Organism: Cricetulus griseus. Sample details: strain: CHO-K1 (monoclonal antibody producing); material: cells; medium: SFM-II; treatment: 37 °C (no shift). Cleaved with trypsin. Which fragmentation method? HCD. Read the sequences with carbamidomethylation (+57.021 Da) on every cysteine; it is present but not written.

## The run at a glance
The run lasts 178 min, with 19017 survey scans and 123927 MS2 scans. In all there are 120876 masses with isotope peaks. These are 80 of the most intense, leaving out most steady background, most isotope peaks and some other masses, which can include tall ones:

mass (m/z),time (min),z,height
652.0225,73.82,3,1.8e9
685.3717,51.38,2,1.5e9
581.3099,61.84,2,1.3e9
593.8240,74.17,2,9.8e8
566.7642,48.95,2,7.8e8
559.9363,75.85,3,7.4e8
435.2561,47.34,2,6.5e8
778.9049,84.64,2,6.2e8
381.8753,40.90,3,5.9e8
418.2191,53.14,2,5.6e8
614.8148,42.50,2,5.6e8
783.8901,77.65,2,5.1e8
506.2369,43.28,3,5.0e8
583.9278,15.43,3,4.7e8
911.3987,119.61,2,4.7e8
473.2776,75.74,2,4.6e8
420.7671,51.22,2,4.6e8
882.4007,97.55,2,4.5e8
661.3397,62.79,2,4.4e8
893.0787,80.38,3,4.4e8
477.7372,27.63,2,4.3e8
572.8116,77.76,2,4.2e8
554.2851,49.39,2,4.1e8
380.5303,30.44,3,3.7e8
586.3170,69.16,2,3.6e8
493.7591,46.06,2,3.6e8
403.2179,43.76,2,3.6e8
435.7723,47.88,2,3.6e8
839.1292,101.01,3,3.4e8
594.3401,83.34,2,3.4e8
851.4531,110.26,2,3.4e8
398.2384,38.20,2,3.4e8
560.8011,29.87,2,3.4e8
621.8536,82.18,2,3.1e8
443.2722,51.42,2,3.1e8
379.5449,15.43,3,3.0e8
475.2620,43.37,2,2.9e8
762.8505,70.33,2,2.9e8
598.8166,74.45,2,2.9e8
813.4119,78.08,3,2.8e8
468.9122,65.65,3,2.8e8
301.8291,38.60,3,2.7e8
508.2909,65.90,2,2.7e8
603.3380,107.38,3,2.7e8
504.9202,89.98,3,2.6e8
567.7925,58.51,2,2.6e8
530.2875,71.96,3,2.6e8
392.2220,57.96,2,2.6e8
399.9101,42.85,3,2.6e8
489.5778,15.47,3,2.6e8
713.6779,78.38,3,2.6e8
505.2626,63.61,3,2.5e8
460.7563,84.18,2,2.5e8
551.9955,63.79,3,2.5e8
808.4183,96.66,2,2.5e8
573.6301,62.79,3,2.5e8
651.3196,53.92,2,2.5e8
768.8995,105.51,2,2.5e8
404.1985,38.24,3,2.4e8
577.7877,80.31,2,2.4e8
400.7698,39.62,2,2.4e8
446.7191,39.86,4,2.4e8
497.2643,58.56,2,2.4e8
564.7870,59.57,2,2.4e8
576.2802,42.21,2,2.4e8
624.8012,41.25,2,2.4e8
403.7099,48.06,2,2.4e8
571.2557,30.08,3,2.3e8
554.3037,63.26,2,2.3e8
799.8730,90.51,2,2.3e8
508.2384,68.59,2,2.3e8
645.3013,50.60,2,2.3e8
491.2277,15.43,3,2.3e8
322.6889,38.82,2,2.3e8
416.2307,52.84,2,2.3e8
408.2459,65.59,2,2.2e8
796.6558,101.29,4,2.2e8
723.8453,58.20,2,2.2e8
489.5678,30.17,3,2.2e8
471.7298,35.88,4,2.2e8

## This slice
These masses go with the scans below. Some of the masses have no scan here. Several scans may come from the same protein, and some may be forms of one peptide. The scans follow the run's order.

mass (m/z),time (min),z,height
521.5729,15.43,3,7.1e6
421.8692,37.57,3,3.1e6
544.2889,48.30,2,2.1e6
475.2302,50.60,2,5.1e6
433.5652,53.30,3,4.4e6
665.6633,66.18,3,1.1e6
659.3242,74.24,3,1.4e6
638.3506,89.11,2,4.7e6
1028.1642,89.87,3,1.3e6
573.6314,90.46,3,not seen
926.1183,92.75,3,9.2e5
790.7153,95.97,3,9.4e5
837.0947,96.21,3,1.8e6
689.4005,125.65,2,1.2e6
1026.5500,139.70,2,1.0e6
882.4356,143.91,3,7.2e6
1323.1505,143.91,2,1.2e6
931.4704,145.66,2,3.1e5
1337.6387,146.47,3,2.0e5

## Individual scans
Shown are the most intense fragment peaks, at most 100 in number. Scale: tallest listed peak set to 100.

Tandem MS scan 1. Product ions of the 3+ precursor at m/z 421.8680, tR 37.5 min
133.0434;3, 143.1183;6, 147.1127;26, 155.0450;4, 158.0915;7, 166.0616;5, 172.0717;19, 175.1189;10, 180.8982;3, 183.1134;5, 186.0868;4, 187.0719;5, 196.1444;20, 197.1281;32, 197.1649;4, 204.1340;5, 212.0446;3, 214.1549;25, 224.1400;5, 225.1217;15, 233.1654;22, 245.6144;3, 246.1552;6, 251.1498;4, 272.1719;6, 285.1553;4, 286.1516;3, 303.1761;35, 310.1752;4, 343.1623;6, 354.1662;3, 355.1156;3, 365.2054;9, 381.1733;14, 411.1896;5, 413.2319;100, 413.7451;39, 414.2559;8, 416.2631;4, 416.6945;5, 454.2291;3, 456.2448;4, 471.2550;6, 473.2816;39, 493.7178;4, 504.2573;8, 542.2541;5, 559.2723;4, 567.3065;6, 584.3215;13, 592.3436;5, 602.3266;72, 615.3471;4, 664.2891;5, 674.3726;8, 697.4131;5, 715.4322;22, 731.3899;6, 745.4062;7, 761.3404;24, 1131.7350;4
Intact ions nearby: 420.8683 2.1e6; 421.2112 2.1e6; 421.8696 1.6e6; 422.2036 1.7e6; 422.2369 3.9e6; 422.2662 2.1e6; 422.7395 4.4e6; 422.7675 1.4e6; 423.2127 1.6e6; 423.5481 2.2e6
Fragment assignments: 133.04 (C(cam) immonium), 147.11 (y1), 233.17 (a2), 310.18 (y2), 381.17 (y6(2+)), 416.69 (y7(2+)), 504.26 (y4), 664.29 (y5), 761.34 (y6)
Potential peptides: {"FLGNAPCGHYK": "firm, 99%"}
Protein: Large ribosomal subunit protein mL46 (Mrpl46, A0A8C2LH65)

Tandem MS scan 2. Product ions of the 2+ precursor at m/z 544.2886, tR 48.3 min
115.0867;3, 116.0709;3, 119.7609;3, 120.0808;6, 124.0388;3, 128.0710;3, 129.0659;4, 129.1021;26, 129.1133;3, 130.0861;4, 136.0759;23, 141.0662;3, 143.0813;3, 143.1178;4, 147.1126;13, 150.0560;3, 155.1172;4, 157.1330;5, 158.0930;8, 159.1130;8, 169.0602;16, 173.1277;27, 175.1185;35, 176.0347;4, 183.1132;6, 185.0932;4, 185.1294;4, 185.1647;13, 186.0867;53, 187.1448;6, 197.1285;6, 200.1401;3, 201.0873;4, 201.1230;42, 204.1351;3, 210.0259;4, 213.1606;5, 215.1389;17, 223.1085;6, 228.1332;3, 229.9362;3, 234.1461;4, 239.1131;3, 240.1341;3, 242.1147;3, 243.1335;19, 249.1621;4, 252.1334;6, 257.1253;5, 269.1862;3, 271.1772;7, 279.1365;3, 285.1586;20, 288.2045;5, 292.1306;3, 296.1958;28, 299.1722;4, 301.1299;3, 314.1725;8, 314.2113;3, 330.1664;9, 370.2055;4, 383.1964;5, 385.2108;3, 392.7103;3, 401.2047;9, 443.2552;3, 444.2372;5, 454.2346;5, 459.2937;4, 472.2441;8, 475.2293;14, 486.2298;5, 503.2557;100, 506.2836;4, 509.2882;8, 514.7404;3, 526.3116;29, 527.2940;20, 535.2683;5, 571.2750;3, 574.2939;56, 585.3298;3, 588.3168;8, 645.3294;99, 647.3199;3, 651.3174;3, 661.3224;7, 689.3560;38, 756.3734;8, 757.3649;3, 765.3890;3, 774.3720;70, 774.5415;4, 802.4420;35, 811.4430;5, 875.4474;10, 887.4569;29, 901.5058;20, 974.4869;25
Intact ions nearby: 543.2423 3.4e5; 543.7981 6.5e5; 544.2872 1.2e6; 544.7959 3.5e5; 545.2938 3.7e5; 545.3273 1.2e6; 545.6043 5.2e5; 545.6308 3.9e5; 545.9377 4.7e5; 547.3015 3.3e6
Fragment assignments: 115.09 (internal AA-28), 129.11 (R immonium), 143.08 (internal AA), 158.09 (y1-17), 173.13 (a2), 175.12 (y1), 183.11 (b2-18), 185.09 (internal PS), 201.09 (internal EA), 201.12 (b2), 215.14 (internal LE-28), 240.13 (internal AAP), 242.11 (internal PSG), 243.13 (internal LE), 252.13 (y5(2+)), 279.14 (y6-17(2+)), 296.20 (b3-18), 314.17 (internal LEA), 314.21 (b3), 330.17 (internal SLE), 385.21 (internal LEAA), 401.20 (internal SLEA), 443.26 (b4), 444.24 (y9(2+)), 486.23 (y5-17), 503.26 (y5), 574.29 (y6), 585.33 (b6), 645.33 (y7), 774.37 (y8), 887.46 (y9), 974.49 (y10)
Potential peptides: {"LSLEAAPSGSR": "firm, 99%"}
Protein: Large ribosomal subunit protein mL46 (Mrpl46, A0A8C2LH65)

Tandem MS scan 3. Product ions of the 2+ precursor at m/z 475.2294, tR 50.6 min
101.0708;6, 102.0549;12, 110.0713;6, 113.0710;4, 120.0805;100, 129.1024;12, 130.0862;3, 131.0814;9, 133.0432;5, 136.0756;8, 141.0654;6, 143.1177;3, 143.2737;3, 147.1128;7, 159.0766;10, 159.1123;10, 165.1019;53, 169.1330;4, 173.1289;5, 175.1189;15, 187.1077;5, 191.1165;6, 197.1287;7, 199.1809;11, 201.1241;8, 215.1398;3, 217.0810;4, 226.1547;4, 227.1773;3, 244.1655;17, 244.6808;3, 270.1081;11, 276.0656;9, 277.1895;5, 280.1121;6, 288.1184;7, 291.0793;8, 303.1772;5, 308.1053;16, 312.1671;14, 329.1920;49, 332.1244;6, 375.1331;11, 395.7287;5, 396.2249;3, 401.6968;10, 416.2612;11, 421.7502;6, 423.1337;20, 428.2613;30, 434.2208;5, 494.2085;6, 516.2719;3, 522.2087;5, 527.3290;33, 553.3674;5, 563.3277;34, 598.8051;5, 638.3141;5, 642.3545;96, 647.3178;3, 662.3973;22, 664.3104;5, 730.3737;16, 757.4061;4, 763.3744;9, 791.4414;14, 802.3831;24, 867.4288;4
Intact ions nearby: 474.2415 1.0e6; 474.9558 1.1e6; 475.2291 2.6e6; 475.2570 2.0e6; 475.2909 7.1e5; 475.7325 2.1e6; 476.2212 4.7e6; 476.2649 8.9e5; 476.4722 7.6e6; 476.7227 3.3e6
Fragment assignments: 120.08 (F immonium), 133.04 (C(cam) immonium), 169.13 (internal VP-28), 175.12 (y1), 197.13 (internal VP), 276.07 (internal CD), 280.11 (a2), 308.11 (b2), 312.17 (y3-17), 329.19 (y3), 375.13 (internal CDV), 401.70 (y7(2+)), 423.13 (b3), 428.26 (y4), 527.33 (y5), 642.35 (y6), 802.38 (y7)
Potential peptides: {"FCDVVPGR": "firm, 99%"}
Protein: Inositol-3-phosphate synthase 1 (Isyna1, A0A061IMX3)

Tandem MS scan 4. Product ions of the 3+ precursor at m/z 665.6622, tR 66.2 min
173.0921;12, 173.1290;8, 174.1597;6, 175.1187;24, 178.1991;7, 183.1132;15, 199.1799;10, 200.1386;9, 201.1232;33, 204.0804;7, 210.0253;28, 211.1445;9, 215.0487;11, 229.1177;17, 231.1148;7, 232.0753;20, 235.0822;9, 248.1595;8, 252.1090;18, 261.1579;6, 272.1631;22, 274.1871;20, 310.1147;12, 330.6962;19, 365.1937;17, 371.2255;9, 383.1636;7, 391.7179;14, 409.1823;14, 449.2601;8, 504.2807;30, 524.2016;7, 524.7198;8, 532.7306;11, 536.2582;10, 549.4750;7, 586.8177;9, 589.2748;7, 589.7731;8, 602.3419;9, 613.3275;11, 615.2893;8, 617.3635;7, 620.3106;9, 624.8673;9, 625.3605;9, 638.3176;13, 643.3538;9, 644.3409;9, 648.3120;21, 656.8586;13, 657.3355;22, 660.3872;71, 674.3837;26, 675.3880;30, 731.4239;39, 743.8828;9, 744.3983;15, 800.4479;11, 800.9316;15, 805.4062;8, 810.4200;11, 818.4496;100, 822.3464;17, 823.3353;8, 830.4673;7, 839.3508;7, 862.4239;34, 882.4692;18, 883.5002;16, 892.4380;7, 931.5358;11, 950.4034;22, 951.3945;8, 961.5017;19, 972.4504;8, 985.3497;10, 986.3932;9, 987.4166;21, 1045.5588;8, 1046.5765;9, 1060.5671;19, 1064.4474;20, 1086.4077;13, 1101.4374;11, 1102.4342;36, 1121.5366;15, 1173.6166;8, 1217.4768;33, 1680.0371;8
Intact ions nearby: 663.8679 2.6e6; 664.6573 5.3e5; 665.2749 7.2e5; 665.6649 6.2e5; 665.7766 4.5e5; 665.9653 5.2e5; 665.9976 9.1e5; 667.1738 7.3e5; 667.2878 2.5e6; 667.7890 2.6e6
Fragment assignments: 175.12 (y1), 235.08 (b2-17), 252.11 (b2), 330.70 (y5(2+)), 365.19 (b3), 383.16 (b7(2+)), 532.73 (b10(2+)), 536.26 (b5), 589.27 (b11(2+)), 589.77 (b11(2+)+i), 643.35 (y5-17), 660.39 (y5), 731.42 (y6), 800.45 (y7-18), 818.45 (y7), 822.35 (b8), 931.54 (y8), 950.40 (b9), 1045.56 (y9), 1064.45 (b10), 1173.62 (y10)
Potential peptides: {"NHLGNNDGQNLSAPLQFR": "firm, 99%"}
Protein: Inositol-3-phosphate synthase 1 (Isyna1, A0A061IMX3)

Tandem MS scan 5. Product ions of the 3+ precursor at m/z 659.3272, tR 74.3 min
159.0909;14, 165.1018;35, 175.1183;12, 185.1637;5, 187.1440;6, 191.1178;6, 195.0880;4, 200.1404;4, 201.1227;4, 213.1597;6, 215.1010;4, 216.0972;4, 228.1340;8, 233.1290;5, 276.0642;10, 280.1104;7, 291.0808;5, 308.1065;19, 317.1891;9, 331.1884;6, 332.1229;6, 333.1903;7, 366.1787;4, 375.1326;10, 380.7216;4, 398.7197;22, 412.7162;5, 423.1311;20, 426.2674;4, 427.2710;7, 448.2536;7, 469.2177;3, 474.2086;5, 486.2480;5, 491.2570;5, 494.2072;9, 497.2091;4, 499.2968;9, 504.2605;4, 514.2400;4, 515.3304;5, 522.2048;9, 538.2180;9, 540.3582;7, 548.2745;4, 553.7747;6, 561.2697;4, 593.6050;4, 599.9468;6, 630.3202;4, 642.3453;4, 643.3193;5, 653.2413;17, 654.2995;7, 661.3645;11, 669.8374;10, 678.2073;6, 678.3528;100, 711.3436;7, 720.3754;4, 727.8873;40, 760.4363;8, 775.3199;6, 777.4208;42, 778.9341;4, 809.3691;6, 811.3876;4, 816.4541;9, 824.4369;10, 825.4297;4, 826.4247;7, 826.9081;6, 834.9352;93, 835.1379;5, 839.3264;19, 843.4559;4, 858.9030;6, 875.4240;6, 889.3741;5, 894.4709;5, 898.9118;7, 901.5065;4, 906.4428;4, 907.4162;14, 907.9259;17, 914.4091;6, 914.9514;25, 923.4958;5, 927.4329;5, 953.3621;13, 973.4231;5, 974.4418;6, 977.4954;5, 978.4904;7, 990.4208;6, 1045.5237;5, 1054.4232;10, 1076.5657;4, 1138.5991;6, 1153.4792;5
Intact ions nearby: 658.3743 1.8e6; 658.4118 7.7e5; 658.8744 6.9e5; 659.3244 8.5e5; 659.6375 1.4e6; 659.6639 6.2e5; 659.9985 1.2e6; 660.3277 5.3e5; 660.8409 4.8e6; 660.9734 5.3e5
Against scan 3, the neutral mass is about 1026.52 Da heavier. Shared peaks include that scan's b2, b3 and y1. Shifted by that mass, divided by the ion's charge: that scan's y7(2+) to 914.95 (y16(2+) here).
Fragment assignments: 175.12 (y1), 200.14 (internal NL-28), 215.10 (internal DV), 228.13 (internal NL), 276.06 (internal CD), 280.11 (a2), 308.11 (b2), 375.13 (internal CDV), 423.13 (b3), 494.21 (a4), 514.24 (b9-18(2+)), 515.33 (y4), 522.20 (b4), 669.84 (y12-17(2+)), 678.35 (y12(2+)), 727.89 (y13(2+)), 777.42 (y14(2+)), 816.45 (y7), 826.42 (y15-17(2+)), 834.94 (y15(2+)), 906.44 (y16-17(2+)), 914.41 (b8-17), 914.95 (y16(2+)), 1045.52 (y9)
Potential peptides: {"FCDVVPGRNDTAENLLR": "firm, 99%"}
Protein: Inositol-3-phosphate synthase 1 (Isyna1, A0A061IMX3)

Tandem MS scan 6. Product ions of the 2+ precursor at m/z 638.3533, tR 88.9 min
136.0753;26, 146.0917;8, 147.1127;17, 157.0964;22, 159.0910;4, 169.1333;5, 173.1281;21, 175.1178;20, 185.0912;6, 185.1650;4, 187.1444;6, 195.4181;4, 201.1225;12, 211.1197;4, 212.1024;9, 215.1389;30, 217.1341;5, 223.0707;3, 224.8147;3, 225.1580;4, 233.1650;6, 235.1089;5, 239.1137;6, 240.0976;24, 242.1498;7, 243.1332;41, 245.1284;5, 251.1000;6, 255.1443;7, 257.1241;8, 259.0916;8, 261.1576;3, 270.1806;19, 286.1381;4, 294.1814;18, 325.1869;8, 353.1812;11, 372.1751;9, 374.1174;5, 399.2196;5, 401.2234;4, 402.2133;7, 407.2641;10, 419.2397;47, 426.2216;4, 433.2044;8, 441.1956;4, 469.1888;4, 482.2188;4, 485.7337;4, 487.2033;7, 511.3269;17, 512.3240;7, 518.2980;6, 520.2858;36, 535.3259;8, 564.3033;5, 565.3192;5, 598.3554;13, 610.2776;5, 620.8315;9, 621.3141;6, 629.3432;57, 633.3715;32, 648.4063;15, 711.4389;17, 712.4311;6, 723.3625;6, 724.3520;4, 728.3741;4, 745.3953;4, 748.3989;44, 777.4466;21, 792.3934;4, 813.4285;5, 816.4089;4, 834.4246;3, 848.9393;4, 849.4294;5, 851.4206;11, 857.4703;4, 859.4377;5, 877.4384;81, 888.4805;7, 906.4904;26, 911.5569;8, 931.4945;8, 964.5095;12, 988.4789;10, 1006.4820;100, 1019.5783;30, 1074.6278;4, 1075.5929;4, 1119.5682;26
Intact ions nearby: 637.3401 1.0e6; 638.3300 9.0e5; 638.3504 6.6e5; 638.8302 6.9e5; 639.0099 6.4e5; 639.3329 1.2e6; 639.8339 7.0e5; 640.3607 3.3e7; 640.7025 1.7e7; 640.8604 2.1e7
Fragment assignments: 147.11 (y1), 239.11 (b2-18), 240.10 (b2-17), 257.12 (b2), 294.18 (y2), 353.18 (b3-17), 372.18 (internal LEE), 407.26 (y3), 482.22 (b4-17), 518.30 (y4-17), 535.33 (y4), 565.32 (y9-18(2+)), 610.28 (b5-18), 629.34 (prec-18(2+)), 648.41 (y5), 723.36 (b6-18), 724.35 (b6-17), 777.45 (y6), 851.42 (b7-18), 888.48 (y7-18), 906.49 (y7), 964.51 (b8-18), 1019.58 (y8)
Potential peptides: {"QQLEELQLFK": "good, 90%"}
Protein: Pseudouridylate synthase 7 homolog (H671_1g3069, A0A061IP45)

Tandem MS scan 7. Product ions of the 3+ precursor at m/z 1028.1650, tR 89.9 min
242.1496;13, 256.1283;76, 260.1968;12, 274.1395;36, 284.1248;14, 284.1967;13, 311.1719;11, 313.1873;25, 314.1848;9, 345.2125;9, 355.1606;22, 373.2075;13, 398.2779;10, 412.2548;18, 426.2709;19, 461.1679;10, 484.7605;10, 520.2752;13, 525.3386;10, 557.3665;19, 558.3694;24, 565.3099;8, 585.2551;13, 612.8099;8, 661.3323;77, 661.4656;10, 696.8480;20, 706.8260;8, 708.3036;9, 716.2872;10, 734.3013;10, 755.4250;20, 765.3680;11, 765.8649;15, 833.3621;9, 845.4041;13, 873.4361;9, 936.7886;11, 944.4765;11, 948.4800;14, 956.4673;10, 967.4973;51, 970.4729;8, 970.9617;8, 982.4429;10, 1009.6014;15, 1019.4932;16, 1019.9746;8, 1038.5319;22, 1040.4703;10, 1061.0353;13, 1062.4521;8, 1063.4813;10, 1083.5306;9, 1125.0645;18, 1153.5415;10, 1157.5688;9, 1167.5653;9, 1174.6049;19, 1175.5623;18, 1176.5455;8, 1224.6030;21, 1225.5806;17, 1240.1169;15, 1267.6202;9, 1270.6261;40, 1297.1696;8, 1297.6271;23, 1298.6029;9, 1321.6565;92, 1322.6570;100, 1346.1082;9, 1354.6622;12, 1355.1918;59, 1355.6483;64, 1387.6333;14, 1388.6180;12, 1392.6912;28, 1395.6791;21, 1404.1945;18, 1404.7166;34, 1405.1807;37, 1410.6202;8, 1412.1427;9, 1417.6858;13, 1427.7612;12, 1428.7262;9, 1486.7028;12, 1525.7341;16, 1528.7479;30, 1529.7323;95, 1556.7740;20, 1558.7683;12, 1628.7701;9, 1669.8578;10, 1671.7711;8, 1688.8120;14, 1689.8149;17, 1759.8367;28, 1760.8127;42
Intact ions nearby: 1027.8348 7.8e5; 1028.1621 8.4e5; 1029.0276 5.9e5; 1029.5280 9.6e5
Fragment assignments: 256.13 (b3-18), 260.20 (y2), 274.14 (b3), 284.12 (internal PGE), 345.21 (a4), 355.16 (internal APGE), 373.21 (b4), 461.17 (internal VDDM), 585.26 (b6-18), 612.81 (y11(2+)), 661.33 (y12(2+)), 696.85 (y13(2+)), 706.83 (b13(2+)), 716.29 (b7-18), 734.30 (b7), 755.43 (y6), 833.36 (b8), 967.50 (y8), 1038.53 (y9), 1167.57 (y10), 1224.60 (y11), 1321.66 (y12), 1322.66 (y12+i), 1346.11 (y24-17(2+)), 1354.66 (y24(2+)), 1392.69 (y13), 1395.68 (y25-17(2+)), 1404.19 (y25(2+)), 1525.73 (b14), 1671.77 (b15-17), 1688.81 (b15), 1689.81 (b15+i), 1759.84 (b16)
Potential peptides: {"SSVVDDMVQSNHILYAPGEAPDHCVVIK isolated at M+2": "fair, 80%", "SSVVDDMVQSN(deam)HILYAPGEAPDHCVVIK isolated at M+1": "speculative, 15%"}
Either deamidation, or the instrument picked a heavier isotope.
Protein: Inositol-3-phosphate synthase 1 (Isyna1, A0A061IMX3)

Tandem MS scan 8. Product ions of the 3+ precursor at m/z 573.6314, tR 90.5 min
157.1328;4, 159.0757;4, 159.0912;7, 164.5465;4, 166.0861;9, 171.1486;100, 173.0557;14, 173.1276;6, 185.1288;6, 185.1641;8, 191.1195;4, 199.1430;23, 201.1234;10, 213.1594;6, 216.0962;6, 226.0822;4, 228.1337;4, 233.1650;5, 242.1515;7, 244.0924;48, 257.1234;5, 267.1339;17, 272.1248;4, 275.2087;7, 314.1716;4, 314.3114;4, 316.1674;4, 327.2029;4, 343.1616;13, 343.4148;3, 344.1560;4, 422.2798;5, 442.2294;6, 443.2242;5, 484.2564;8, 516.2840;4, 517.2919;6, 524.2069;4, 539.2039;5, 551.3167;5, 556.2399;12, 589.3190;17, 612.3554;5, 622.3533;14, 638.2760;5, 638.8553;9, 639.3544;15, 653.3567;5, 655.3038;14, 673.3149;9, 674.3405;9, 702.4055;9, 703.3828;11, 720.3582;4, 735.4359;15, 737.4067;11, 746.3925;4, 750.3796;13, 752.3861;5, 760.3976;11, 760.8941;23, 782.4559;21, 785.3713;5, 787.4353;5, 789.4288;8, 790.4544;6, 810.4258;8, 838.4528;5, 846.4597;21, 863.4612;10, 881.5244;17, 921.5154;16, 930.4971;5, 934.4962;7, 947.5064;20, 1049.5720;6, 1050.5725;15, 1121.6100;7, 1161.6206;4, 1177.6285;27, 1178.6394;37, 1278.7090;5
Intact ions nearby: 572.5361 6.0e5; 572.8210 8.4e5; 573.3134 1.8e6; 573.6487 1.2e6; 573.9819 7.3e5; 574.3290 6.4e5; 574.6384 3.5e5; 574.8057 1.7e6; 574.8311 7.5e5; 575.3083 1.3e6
Fragment assignments: 226.08 (b2-17), 316.17 (a3), 344.16 (b3), 556.24 (b5-18), 589.32 (y5), 655.30 (b6-18), 673.31 (b6), 702.41 (y6), 789.43 (y7), 846.46 (y8), 947.51 (y9)
Potential peptides: {"QNTETVVTGSLDDLVK": "good, 90%"}
Protein: Superkiller complex protein 8 (H671_4g11830, A0A061I8X0)

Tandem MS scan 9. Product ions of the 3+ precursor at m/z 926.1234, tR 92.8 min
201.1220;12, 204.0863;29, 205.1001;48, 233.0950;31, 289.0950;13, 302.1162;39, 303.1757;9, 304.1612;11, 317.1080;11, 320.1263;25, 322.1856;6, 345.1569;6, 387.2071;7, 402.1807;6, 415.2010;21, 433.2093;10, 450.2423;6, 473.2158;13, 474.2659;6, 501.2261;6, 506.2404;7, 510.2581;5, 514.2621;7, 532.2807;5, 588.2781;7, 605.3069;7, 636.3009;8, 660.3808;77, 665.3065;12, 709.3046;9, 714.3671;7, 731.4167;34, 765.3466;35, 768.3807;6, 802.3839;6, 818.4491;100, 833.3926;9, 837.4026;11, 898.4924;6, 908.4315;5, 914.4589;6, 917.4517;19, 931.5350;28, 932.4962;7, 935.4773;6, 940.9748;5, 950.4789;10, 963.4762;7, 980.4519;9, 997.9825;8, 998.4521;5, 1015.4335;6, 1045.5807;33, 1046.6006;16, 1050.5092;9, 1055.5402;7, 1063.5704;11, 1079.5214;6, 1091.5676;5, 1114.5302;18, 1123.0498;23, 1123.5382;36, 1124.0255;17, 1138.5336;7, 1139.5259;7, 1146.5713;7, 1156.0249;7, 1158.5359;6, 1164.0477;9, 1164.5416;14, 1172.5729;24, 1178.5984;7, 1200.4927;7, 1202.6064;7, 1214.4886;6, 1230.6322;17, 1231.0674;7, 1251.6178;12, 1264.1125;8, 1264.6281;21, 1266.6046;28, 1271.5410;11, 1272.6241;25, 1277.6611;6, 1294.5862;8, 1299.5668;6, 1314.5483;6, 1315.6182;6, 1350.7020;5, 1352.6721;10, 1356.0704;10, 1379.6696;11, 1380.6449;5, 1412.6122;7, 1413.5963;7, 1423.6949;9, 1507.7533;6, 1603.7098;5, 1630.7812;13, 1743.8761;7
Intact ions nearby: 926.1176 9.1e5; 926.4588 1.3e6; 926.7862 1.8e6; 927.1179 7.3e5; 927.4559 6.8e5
Relative to scan 4, the neutral mass is about 781.38 Da heavier. Shared peaks include that scan's y5, y6, y7, y8 and y9. Moved by the same mass: that scan's b3 to 1146.57 (b10 here), b8 to 1603.71 (b15 here).
Fragment assignments: 201.12 (internal SI), 205.10 (a2), 233.10 (b2), 302.12 (b3-18), 320.13 (b3), 322.19 (y2), 415.20 (b4-18), 433.21 (b4), 450.24 (y3), 514.26 (b5-18), 532.28 (b5), 660.38 (y5), 731.42 (y6), 765.35 (b14-17(2+)), 818.45 (y7), 931.54 (y8), 940.97 (y17(2+)), 997.98 (y18(2+)), 1045.58 (y9), 1079.52 (y19(2+)), 1114.53 (y20-17(2+)), 1123.05 (y20(2+)), 1146.57 (b10), 1164.05 (b22(2+)), 1164.54 (b22(2+)+i), 1172.57 (y21(2+)), 1264.11 (y23-17(2+)), 1272.62 (y23(2+)), 1603.71 (b15), 1630.78 (y15), 1743.88 (y16)
Potential peptides: {"TMSIVSYNHLGNNDGQNLSAPLQFR": "good, 90%"}
Protein: Inositol-3-phosphate synthase 1 (Isyna1, A0A061IMX3)

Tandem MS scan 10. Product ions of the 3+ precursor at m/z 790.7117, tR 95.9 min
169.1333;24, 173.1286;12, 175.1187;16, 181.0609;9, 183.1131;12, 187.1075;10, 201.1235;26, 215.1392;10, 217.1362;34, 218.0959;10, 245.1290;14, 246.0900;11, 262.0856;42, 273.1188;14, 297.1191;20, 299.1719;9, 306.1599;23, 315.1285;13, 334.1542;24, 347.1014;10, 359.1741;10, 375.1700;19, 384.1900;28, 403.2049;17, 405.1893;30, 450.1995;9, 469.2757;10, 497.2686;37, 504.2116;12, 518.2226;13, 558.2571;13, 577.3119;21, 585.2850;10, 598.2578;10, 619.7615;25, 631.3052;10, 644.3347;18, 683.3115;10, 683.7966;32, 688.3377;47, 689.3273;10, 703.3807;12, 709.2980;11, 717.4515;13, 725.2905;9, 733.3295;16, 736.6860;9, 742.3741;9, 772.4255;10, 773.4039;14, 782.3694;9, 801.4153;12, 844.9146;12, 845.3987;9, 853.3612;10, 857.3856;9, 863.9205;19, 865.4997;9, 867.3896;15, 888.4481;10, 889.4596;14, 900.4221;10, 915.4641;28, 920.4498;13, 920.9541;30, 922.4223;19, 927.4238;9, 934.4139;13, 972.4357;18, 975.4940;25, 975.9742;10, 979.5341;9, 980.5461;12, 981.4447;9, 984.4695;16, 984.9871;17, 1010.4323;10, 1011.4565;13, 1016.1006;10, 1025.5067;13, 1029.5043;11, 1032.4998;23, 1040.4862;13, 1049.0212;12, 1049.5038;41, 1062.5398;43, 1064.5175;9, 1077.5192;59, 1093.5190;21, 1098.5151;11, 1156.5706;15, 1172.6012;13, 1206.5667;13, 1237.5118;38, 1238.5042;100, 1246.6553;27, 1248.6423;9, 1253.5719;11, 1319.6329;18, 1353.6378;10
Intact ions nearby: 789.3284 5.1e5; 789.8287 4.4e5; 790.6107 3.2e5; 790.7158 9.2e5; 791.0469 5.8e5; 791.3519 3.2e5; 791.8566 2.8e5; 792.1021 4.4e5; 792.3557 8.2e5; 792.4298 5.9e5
Fragment assignments: 175.12 (y1), 297.12 (b3-18), 315.13 (b3), 403.20 (y4), 688.34 (y7), 801.42 (y8), 915.46 (y9), 1172.60 (y12)
Potential peptides: {"EANYYGSLTQAGTVNLGLDGNGR": "good, 90%"}
Protein: Inositol-3-phosphate synthase 1 (Isyna1, A0A061IMX3)

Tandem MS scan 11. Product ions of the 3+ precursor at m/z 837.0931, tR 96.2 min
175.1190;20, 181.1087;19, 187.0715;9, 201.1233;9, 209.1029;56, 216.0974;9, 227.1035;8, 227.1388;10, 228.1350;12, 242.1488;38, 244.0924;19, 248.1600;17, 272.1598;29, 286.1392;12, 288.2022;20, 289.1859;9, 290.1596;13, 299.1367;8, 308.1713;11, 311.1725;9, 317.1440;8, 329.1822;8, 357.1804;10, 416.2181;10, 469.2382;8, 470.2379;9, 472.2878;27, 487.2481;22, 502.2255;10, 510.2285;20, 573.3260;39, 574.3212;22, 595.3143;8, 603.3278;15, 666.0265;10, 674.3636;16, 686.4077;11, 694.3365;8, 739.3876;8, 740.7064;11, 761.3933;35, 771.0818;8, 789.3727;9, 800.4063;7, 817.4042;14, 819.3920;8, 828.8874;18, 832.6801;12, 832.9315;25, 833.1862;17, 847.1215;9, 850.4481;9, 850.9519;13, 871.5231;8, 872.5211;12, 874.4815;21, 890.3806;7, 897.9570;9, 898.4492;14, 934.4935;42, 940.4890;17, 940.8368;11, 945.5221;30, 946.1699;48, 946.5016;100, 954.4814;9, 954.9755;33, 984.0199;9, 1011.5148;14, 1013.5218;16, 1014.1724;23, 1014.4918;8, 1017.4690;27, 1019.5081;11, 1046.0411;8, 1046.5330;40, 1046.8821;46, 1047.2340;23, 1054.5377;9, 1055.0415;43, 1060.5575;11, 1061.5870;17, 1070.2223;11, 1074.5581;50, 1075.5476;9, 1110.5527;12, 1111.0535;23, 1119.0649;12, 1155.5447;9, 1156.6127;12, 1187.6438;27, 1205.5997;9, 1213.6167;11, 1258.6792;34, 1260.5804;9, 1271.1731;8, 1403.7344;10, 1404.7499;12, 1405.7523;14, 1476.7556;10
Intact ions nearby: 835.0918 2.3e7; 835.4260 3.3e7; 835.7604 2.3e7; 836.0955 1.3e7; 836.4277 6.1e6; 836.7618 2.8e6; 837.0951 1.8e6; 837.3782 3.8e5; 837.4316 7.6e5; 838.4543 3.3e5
Fragment assignments: 175.12 (y1), 228.14 (b2), 329.18 (a3), 357.18 (b3), 472.29 (y4), 603.33 (y5), 674.36 (y6), 761.39 (y7), 874.48 (y8), 945.52 (y9), 1019.51 (b19(2+)), 1054.54 (b10-98), 1074.56 (y10), 1156.61 (y22-98(2+)), 1187.64 (y11), 1205.60 (y22(2+)), 1258.68 (y12)
Potential peptides: {"VQES(ph)LAKSTQVAIEALSAMPTVR": "tentative, 55%", "VQESLAKS(ph)TQVAIEALSAMPTVR": "speculative, 30%", "VQESLAKST(ph)QVAIEALSAMPTVR": "speculative, 5%"}
Same sequence; the site is what is uncertain.
Protein: Antigen peptide transporter 1 (Tap2, G3HQS9)

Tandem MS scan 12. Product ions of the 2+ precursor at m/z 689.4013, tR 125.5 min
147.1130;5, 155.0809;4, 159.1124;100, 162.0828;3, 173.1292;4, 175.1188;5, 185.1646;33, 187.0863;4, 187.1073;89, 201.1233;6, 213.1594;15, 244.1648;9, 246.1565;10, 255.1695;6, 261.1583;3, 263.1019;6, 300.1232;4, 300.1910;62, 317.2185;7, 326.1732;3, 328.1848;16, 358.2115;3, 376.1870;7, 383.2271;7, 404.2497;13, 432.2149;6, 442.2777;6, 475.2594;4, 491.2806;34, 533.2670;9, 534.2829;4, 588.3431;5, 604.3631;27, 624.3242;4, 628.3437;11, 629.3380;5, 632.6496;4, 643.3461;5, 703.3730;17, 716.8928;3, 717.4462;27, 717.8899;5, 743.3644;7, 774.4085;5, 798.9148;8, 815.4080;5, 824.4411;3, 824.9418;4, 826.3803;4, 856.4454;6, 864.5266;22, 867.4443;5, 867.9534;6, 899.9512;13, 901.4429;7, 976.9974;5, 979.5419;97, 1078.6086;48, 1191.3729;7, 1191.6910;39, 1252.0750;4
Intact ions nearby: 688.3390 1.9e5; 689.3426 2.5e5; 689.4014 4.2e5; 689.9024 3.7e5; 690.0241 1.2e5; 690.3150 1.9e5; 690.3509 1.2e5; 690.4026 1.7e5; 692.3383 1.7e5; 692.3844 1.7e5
Fragment assignments: 147.11 (y1), 159.11 (a2), 173.13 (internal IS-28), 185.16 (internal VL-28), 187.11 (b2), 201.12 (internal IS), 213.16 (internal VL), 261.16 (internal FL), 263.10 (internal DF), 300.19 (b3), 317.22 (y3), 328.18 (internal LVD), 376.19 (internal DFL), 404.25 (y4), 491.28 (y5), 604.36 (y6), 643.35 (b6-18), 717.45 (y7), 864.53 (y8), 979.54 (y9), 1078.61 (y10), 1191.69 (y11)
Potential peptides: {"SVLVDFLISSGLK": "firm, 99%"}
Protein: Inositol-3-phosphate synthase 1 (Isyna1, A0A061IMX3)

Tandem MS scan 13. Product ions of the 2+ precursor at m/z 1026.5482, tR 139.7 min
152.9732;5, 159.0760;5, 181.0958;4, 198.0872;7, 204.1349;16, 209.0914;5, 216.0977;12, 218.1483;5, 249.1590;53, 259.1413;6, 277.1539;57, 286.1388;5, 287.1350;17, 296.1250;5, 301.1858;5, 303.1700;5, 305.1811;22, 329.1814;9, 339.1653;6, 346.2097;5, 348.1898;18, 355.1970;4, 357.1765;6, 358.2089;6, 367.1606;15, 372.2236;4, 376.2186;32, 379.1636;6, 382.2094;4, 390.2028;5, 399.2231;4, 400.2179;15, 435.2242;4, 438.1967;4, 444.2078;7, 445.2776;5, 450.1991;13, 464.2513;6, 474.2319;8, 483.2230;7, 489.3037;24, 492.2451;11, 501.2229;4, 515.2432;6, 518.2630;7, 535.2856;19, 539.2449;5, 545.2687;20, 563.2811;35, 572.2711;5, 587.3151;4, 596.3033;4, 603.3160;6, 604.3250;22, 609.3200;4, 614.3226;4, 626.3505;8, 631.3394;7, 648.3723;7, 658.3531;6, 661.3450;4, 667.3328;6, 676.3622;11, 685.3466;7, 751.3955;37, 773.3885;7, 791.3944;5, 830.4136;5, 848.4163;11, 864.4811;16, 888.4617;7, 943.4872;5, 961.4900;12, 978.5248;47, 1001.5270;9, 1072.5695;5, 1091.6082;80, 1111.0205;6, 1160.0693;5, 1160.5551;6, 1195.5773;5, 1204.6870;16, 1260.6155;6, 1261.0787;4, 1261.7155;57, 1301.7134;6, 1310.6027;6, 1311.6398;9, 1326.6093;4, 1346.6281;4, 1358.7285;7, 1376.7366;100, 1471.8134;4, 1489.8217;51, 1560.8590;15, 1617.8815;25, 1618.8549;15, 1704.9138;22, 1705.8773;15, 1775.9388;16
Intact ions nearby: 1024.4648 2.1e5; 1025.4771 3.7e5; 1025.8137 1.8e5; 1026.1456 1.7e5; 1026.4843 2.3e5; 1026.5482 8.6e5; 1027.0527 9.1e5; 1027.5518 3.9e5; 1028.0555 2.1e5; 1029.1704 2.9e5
Fragment assignments: 159.08 (internal AS), 198.09 (internal ASG-18), 204.13 (y2), 216.10 (internal ASG), 249.16 (a2), 259.14 (b2-18), 277.15 (b2), 286.14 (internal IDG), 287.14 (internal ASGA), 305.18 (y3), 329.18 (internal LASG), 348.19 (b3), 357.18 (internal GAID), 358.21 (y4-18), 376.22 (y4), 399.22 (internal IDGI), 435.22 (b4), 464.25 (a5), 474.23 (b5-18), 489.30 (y5), 492.25 (b5), 535.29 (a6), 545.27 (b6-18), 563.28 (b6), 604.33 (y6), 648.37 (a7), 658.35 (b7-18), 676.36 (b7), 751.40 (y7), 773.39 (b8-18), 791.39 (b8), 830.41 (b9-18), 848.42 (b9), 864.48 (y8), 943.49 (b10-18), 961.49 (b10), 978.52 (y9), 1091.61 (y10), 1204.69 (y11), 1261.72 (y12), 1301.71 (b13), 1358.73 (y13-18), 1376.74 (y13), 1471.81 (y14-18), 1489.82 (y14), 1560.86 (y15), 1617.88 (y16), 1704.91 (y17), 1775.94 (y18)
Potential peptides: {"YLASGAIDGIINIFDIATGK": "firm, 99%"}
Protein: Superkiller complex protein 8 (H671_4g11830, A0A061I8X0)

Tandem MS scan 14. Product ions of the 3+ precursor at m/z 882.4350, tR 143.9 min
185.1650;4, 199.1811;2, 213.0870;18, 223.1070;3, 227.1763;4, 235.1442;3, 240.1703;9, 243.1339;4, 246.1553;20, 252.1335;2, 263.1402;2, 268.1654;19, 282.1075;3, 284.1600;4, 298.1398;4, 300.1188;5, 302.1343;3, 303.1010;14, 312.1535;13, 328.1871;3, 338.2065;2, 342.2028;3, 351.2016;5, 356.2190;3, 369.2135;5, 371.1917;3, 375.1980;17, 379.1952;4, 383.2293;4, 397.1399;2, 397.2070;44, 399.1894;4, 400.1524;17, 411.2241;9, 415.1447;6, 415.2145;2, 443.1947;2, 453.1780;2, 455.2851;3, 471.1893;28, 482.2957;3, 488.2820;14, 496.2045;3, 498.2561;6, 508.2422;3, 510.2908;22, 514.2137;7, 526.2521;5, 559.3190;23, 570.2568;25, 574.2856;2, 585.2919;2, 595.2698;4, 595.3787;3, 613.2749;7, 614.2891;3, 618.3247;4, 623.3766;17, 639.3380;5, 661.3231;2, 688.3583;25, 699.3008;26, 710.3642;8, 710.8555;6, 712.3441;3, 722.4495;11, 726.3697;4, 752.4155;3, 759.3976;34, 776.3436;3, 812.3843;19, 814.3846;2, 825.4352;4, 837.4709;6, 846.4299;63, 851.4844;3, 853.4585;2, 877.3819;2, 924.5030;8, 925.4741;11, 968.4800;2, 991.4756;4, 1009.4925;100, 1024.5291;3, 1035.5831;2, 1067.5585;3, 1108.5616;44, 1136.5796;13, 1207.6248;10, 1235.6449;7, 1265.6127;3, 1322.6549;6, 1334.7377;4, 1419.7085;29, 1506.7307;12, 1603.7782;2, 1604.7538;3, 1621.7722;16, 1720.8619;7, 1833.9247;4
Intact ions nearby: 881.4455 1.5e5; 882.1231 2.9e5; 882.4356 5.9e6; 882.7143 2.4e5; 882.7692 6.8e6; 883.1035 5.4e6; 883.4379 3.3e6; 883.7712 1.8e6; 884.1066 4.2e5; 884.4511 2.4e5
Fragment assignments: 199.18 (internal IL-28), 213.09 (internal PD), 227.18 (internal IL), 235.14 (internal VY-28), 243.13 (internal EI), 246.16 (y2), 263.14 (internal VY), 268.17 (internal PAV), 282.11 (internal DSP-18), 298.14 (internal EPA), 300.12 (internal DSP), 302.13 (internal VDS), 303.10 (b2), 312.15 (internal PDV), 328.19 (internal LVD), 338.21 (internal EIL-18), 342.20 (internal VEI), 356.22 (internal EIL), 375.20 (y3), 397.21 (internal EPAV), 399.19 (internal VDSP), 400.15 (b3), 411.22 (internal PDVV), 415.14 (internal DSPD), 415.21 (internal LVDS), 443.19 (a4), 453.18 (b4-18), 455.29 (internal VEIL), 471.19 (b4), 488.28 (y4), 510.29 (internal PAVEI), 559.32 (y5), 570.26 (b5), 574.29 (internal PDVVY), 623.38 (internal PAVEIL), 688.36 (y6), 699.30 (b6), 710.36 (y13(2+)), 759.40 (y7), 812.38 (b7), 846.43 (y8), 925.47 (b8), 991.48 (y9-18), 1009.49 (y9), 1024.53 (b9), 1108.56 (y10), 1207.62 (y11), 1322.65 (y12), 1419.71 (y13), 1506.73 (y14), 1604.75 (y15-17), 1621.77 (y15), 1833.92 (y17)
Potential peptides: {"(ac)-MEPAVEILVDSPDVVYSAEAIEAR": "firm, 99%"}
Protein: Inositol-3-phosphate synthase 1 (Isyna1, A0A061IMX3)

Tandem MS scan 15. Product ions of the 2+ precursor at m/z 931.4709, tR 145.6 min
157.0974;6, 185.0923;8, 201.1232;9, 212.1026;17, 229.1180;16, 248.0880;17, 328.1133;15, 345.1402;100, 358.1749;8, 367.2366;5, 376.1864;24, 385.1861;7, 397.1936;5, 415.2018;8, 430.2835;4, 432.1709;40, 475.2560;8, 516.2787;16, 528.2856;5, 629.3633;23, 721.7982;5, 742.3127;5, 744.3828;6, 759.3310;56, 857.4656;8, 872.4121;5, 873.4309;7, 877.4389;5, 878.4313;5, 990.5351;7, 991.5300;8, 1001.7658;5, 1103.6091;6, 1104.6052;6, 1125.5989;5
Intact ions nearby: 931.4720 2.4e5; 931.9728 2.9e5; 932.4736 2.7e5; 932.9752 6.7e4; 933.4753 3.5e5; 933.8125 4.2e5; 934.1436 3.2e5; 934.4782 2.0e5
Fragment assignments: 157.10 (internal SP-28), 185.09 (internal SP), 201.12 (a2), 212.10 (internal PN), 229.12 (b2), 248.09 (y2), 328.11 (y3-17), 345.14 (y3), 358.17 (b3-18), 376.19 (b3), 415.20 (internal PMVS), 432.17 (y4), 475.26 (b4), 516.28 (internal PFSAL), 629.36 (internal PFSALL), 742.31 (y7-17), 759.33 (y7), 872.41 (y8), 877.44 (b8), 990.54 (b9), 991.53 (b9+i), 1103.61 (b10), 1104.61 (b10+i)
Potential peptides: {"EVFVPFSALLPMVSPND": "firm, 99%"}
Protein: Inositol-3-phosphate synthase 1 (Isyna1, A0A061IMX3)

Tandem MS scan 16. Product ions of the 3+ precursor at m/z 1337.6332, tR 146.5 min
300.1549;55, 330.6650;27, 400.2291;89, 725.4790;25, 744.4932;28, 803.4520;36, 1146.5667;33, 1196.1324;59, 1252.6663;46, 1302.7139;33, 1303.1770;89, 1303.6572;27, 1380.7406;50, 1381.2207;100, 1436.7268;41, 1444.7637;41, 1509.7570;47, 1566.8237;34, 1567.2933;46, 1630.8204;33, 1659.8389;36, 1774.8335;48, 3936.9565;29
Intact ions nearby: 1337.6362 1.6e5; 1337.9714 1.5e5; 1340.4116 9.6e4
Fragment assignments: 300.15 (b3), 400.23 (y4), 803.45 (y7), 1146.57 (y19(2+)), 1252.67 (y21(2+)), 1303.18 (y22(2+)), 1381.22 (y24(2+)), 1436.73 (y25-17(2+)), 1509.76 (y26(2+)), 1567.29 (y27(2+)), 1659.84 (y29(2+)), 1774.83 (y31(2+))
Potential peptides: {"ADLYDDGQDEQGVTLVQDLEDIWEQ(deam)AFLQFKPGAR": "tentative, 45%", "ADLYDDGQDEQGVTLVQ(deam)DLEDIWEQAFLQFKPGAR": "speculative, 35%", "none of these": "speculative, 20%"}
Same sequence; the site is what is uncertain.
Protein: Large ribosomal subunit protein mL46 (Mrpl46, A0A8C2LH65), if the peptide is right

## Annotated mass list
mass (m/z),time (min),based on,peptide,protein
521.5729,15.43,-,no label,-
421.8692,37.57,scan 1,FLGNAPCGHYK,Mrpl46
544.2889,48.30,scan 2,LSLEAAPSGSR,Mrpl46
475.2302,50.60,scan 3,FCDVVPGR,Isyna1
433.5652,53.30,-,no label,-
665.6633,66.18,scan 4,NHLGNNDGQNLSAPLQFR,Isyna1
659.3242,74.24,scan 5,FCDVVPGRNDTAENLLR,Isyna1
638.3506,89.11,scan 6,QQLEELQLFK,Pseudouridylate synthase 7 homolog (A0A061IP45)
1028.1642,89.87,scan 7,SSVVDDMVQSNHILYAPGEAPDHCVVIK isolated at M+2 (uncertain),Isyna1
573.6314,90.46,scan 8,QNTETVVTGSLDDLVK,Superkiller complex protein 8 (A0A061I8X0)
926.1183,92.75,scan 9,TMSIVSYNHLGNNDGQNLSAPLQFR,Isyna1
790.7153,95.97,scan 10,EANYYGSLTQAGTVNLGLDGNGR,Isyna1
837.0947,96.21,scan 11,VQES(ph)LAKSTQVAIEALSAMPTVR (site uncertain),Tap2
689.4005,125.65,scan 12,SVLVDFLISSGLK,Isyna1
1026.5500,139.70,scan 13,YLASGAIDGIINIFDIATGK,Superkiller complex protein 8 (A0A061I8X0)
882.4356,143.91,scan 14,(ac)-MEPAVEILVDSPDVVYSAEAIEAR,Isyna1
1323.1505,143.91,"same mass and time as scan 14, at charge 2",(ac)-MEPAVEILVDSPDVVYSAEAIEAR,Isyna1
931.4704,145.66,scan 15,EVFVPFSALLPMVSPND,Isyna1
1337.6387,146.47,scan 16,ADLYDDGQDEQGVTLVQDLEDIWEQ(deam)AFLQFKPGAR (only a guess),"Mrpl46, if the peptide is right"

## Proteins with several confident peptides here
- Scans 1 and 2: 2 peptides of Large ribosomal subunit protein mL46 (Mrpl46, A0A8C2LH65). These scans cover residues 32-42 and 205-215 of its 280 residues. Scan 16 may belong here too.
- Scans 3, 4, 5, 7, 9, 10, 12, 14 and 15: 9 peptides of Inositol-3-phosphate synthase 1 (Isyna1, A0A061IMX3). These scans cover residues 1-24, 95-134, 234-250, 313-350 and 357-384 of its 558 residues.
- Scans 8 and 13: 2 peptides of Superkiller complex protein 8 (H671_4g11830, A0A061I8X0). These scans cover residues 69-84 and 201-220 of its 344 residues.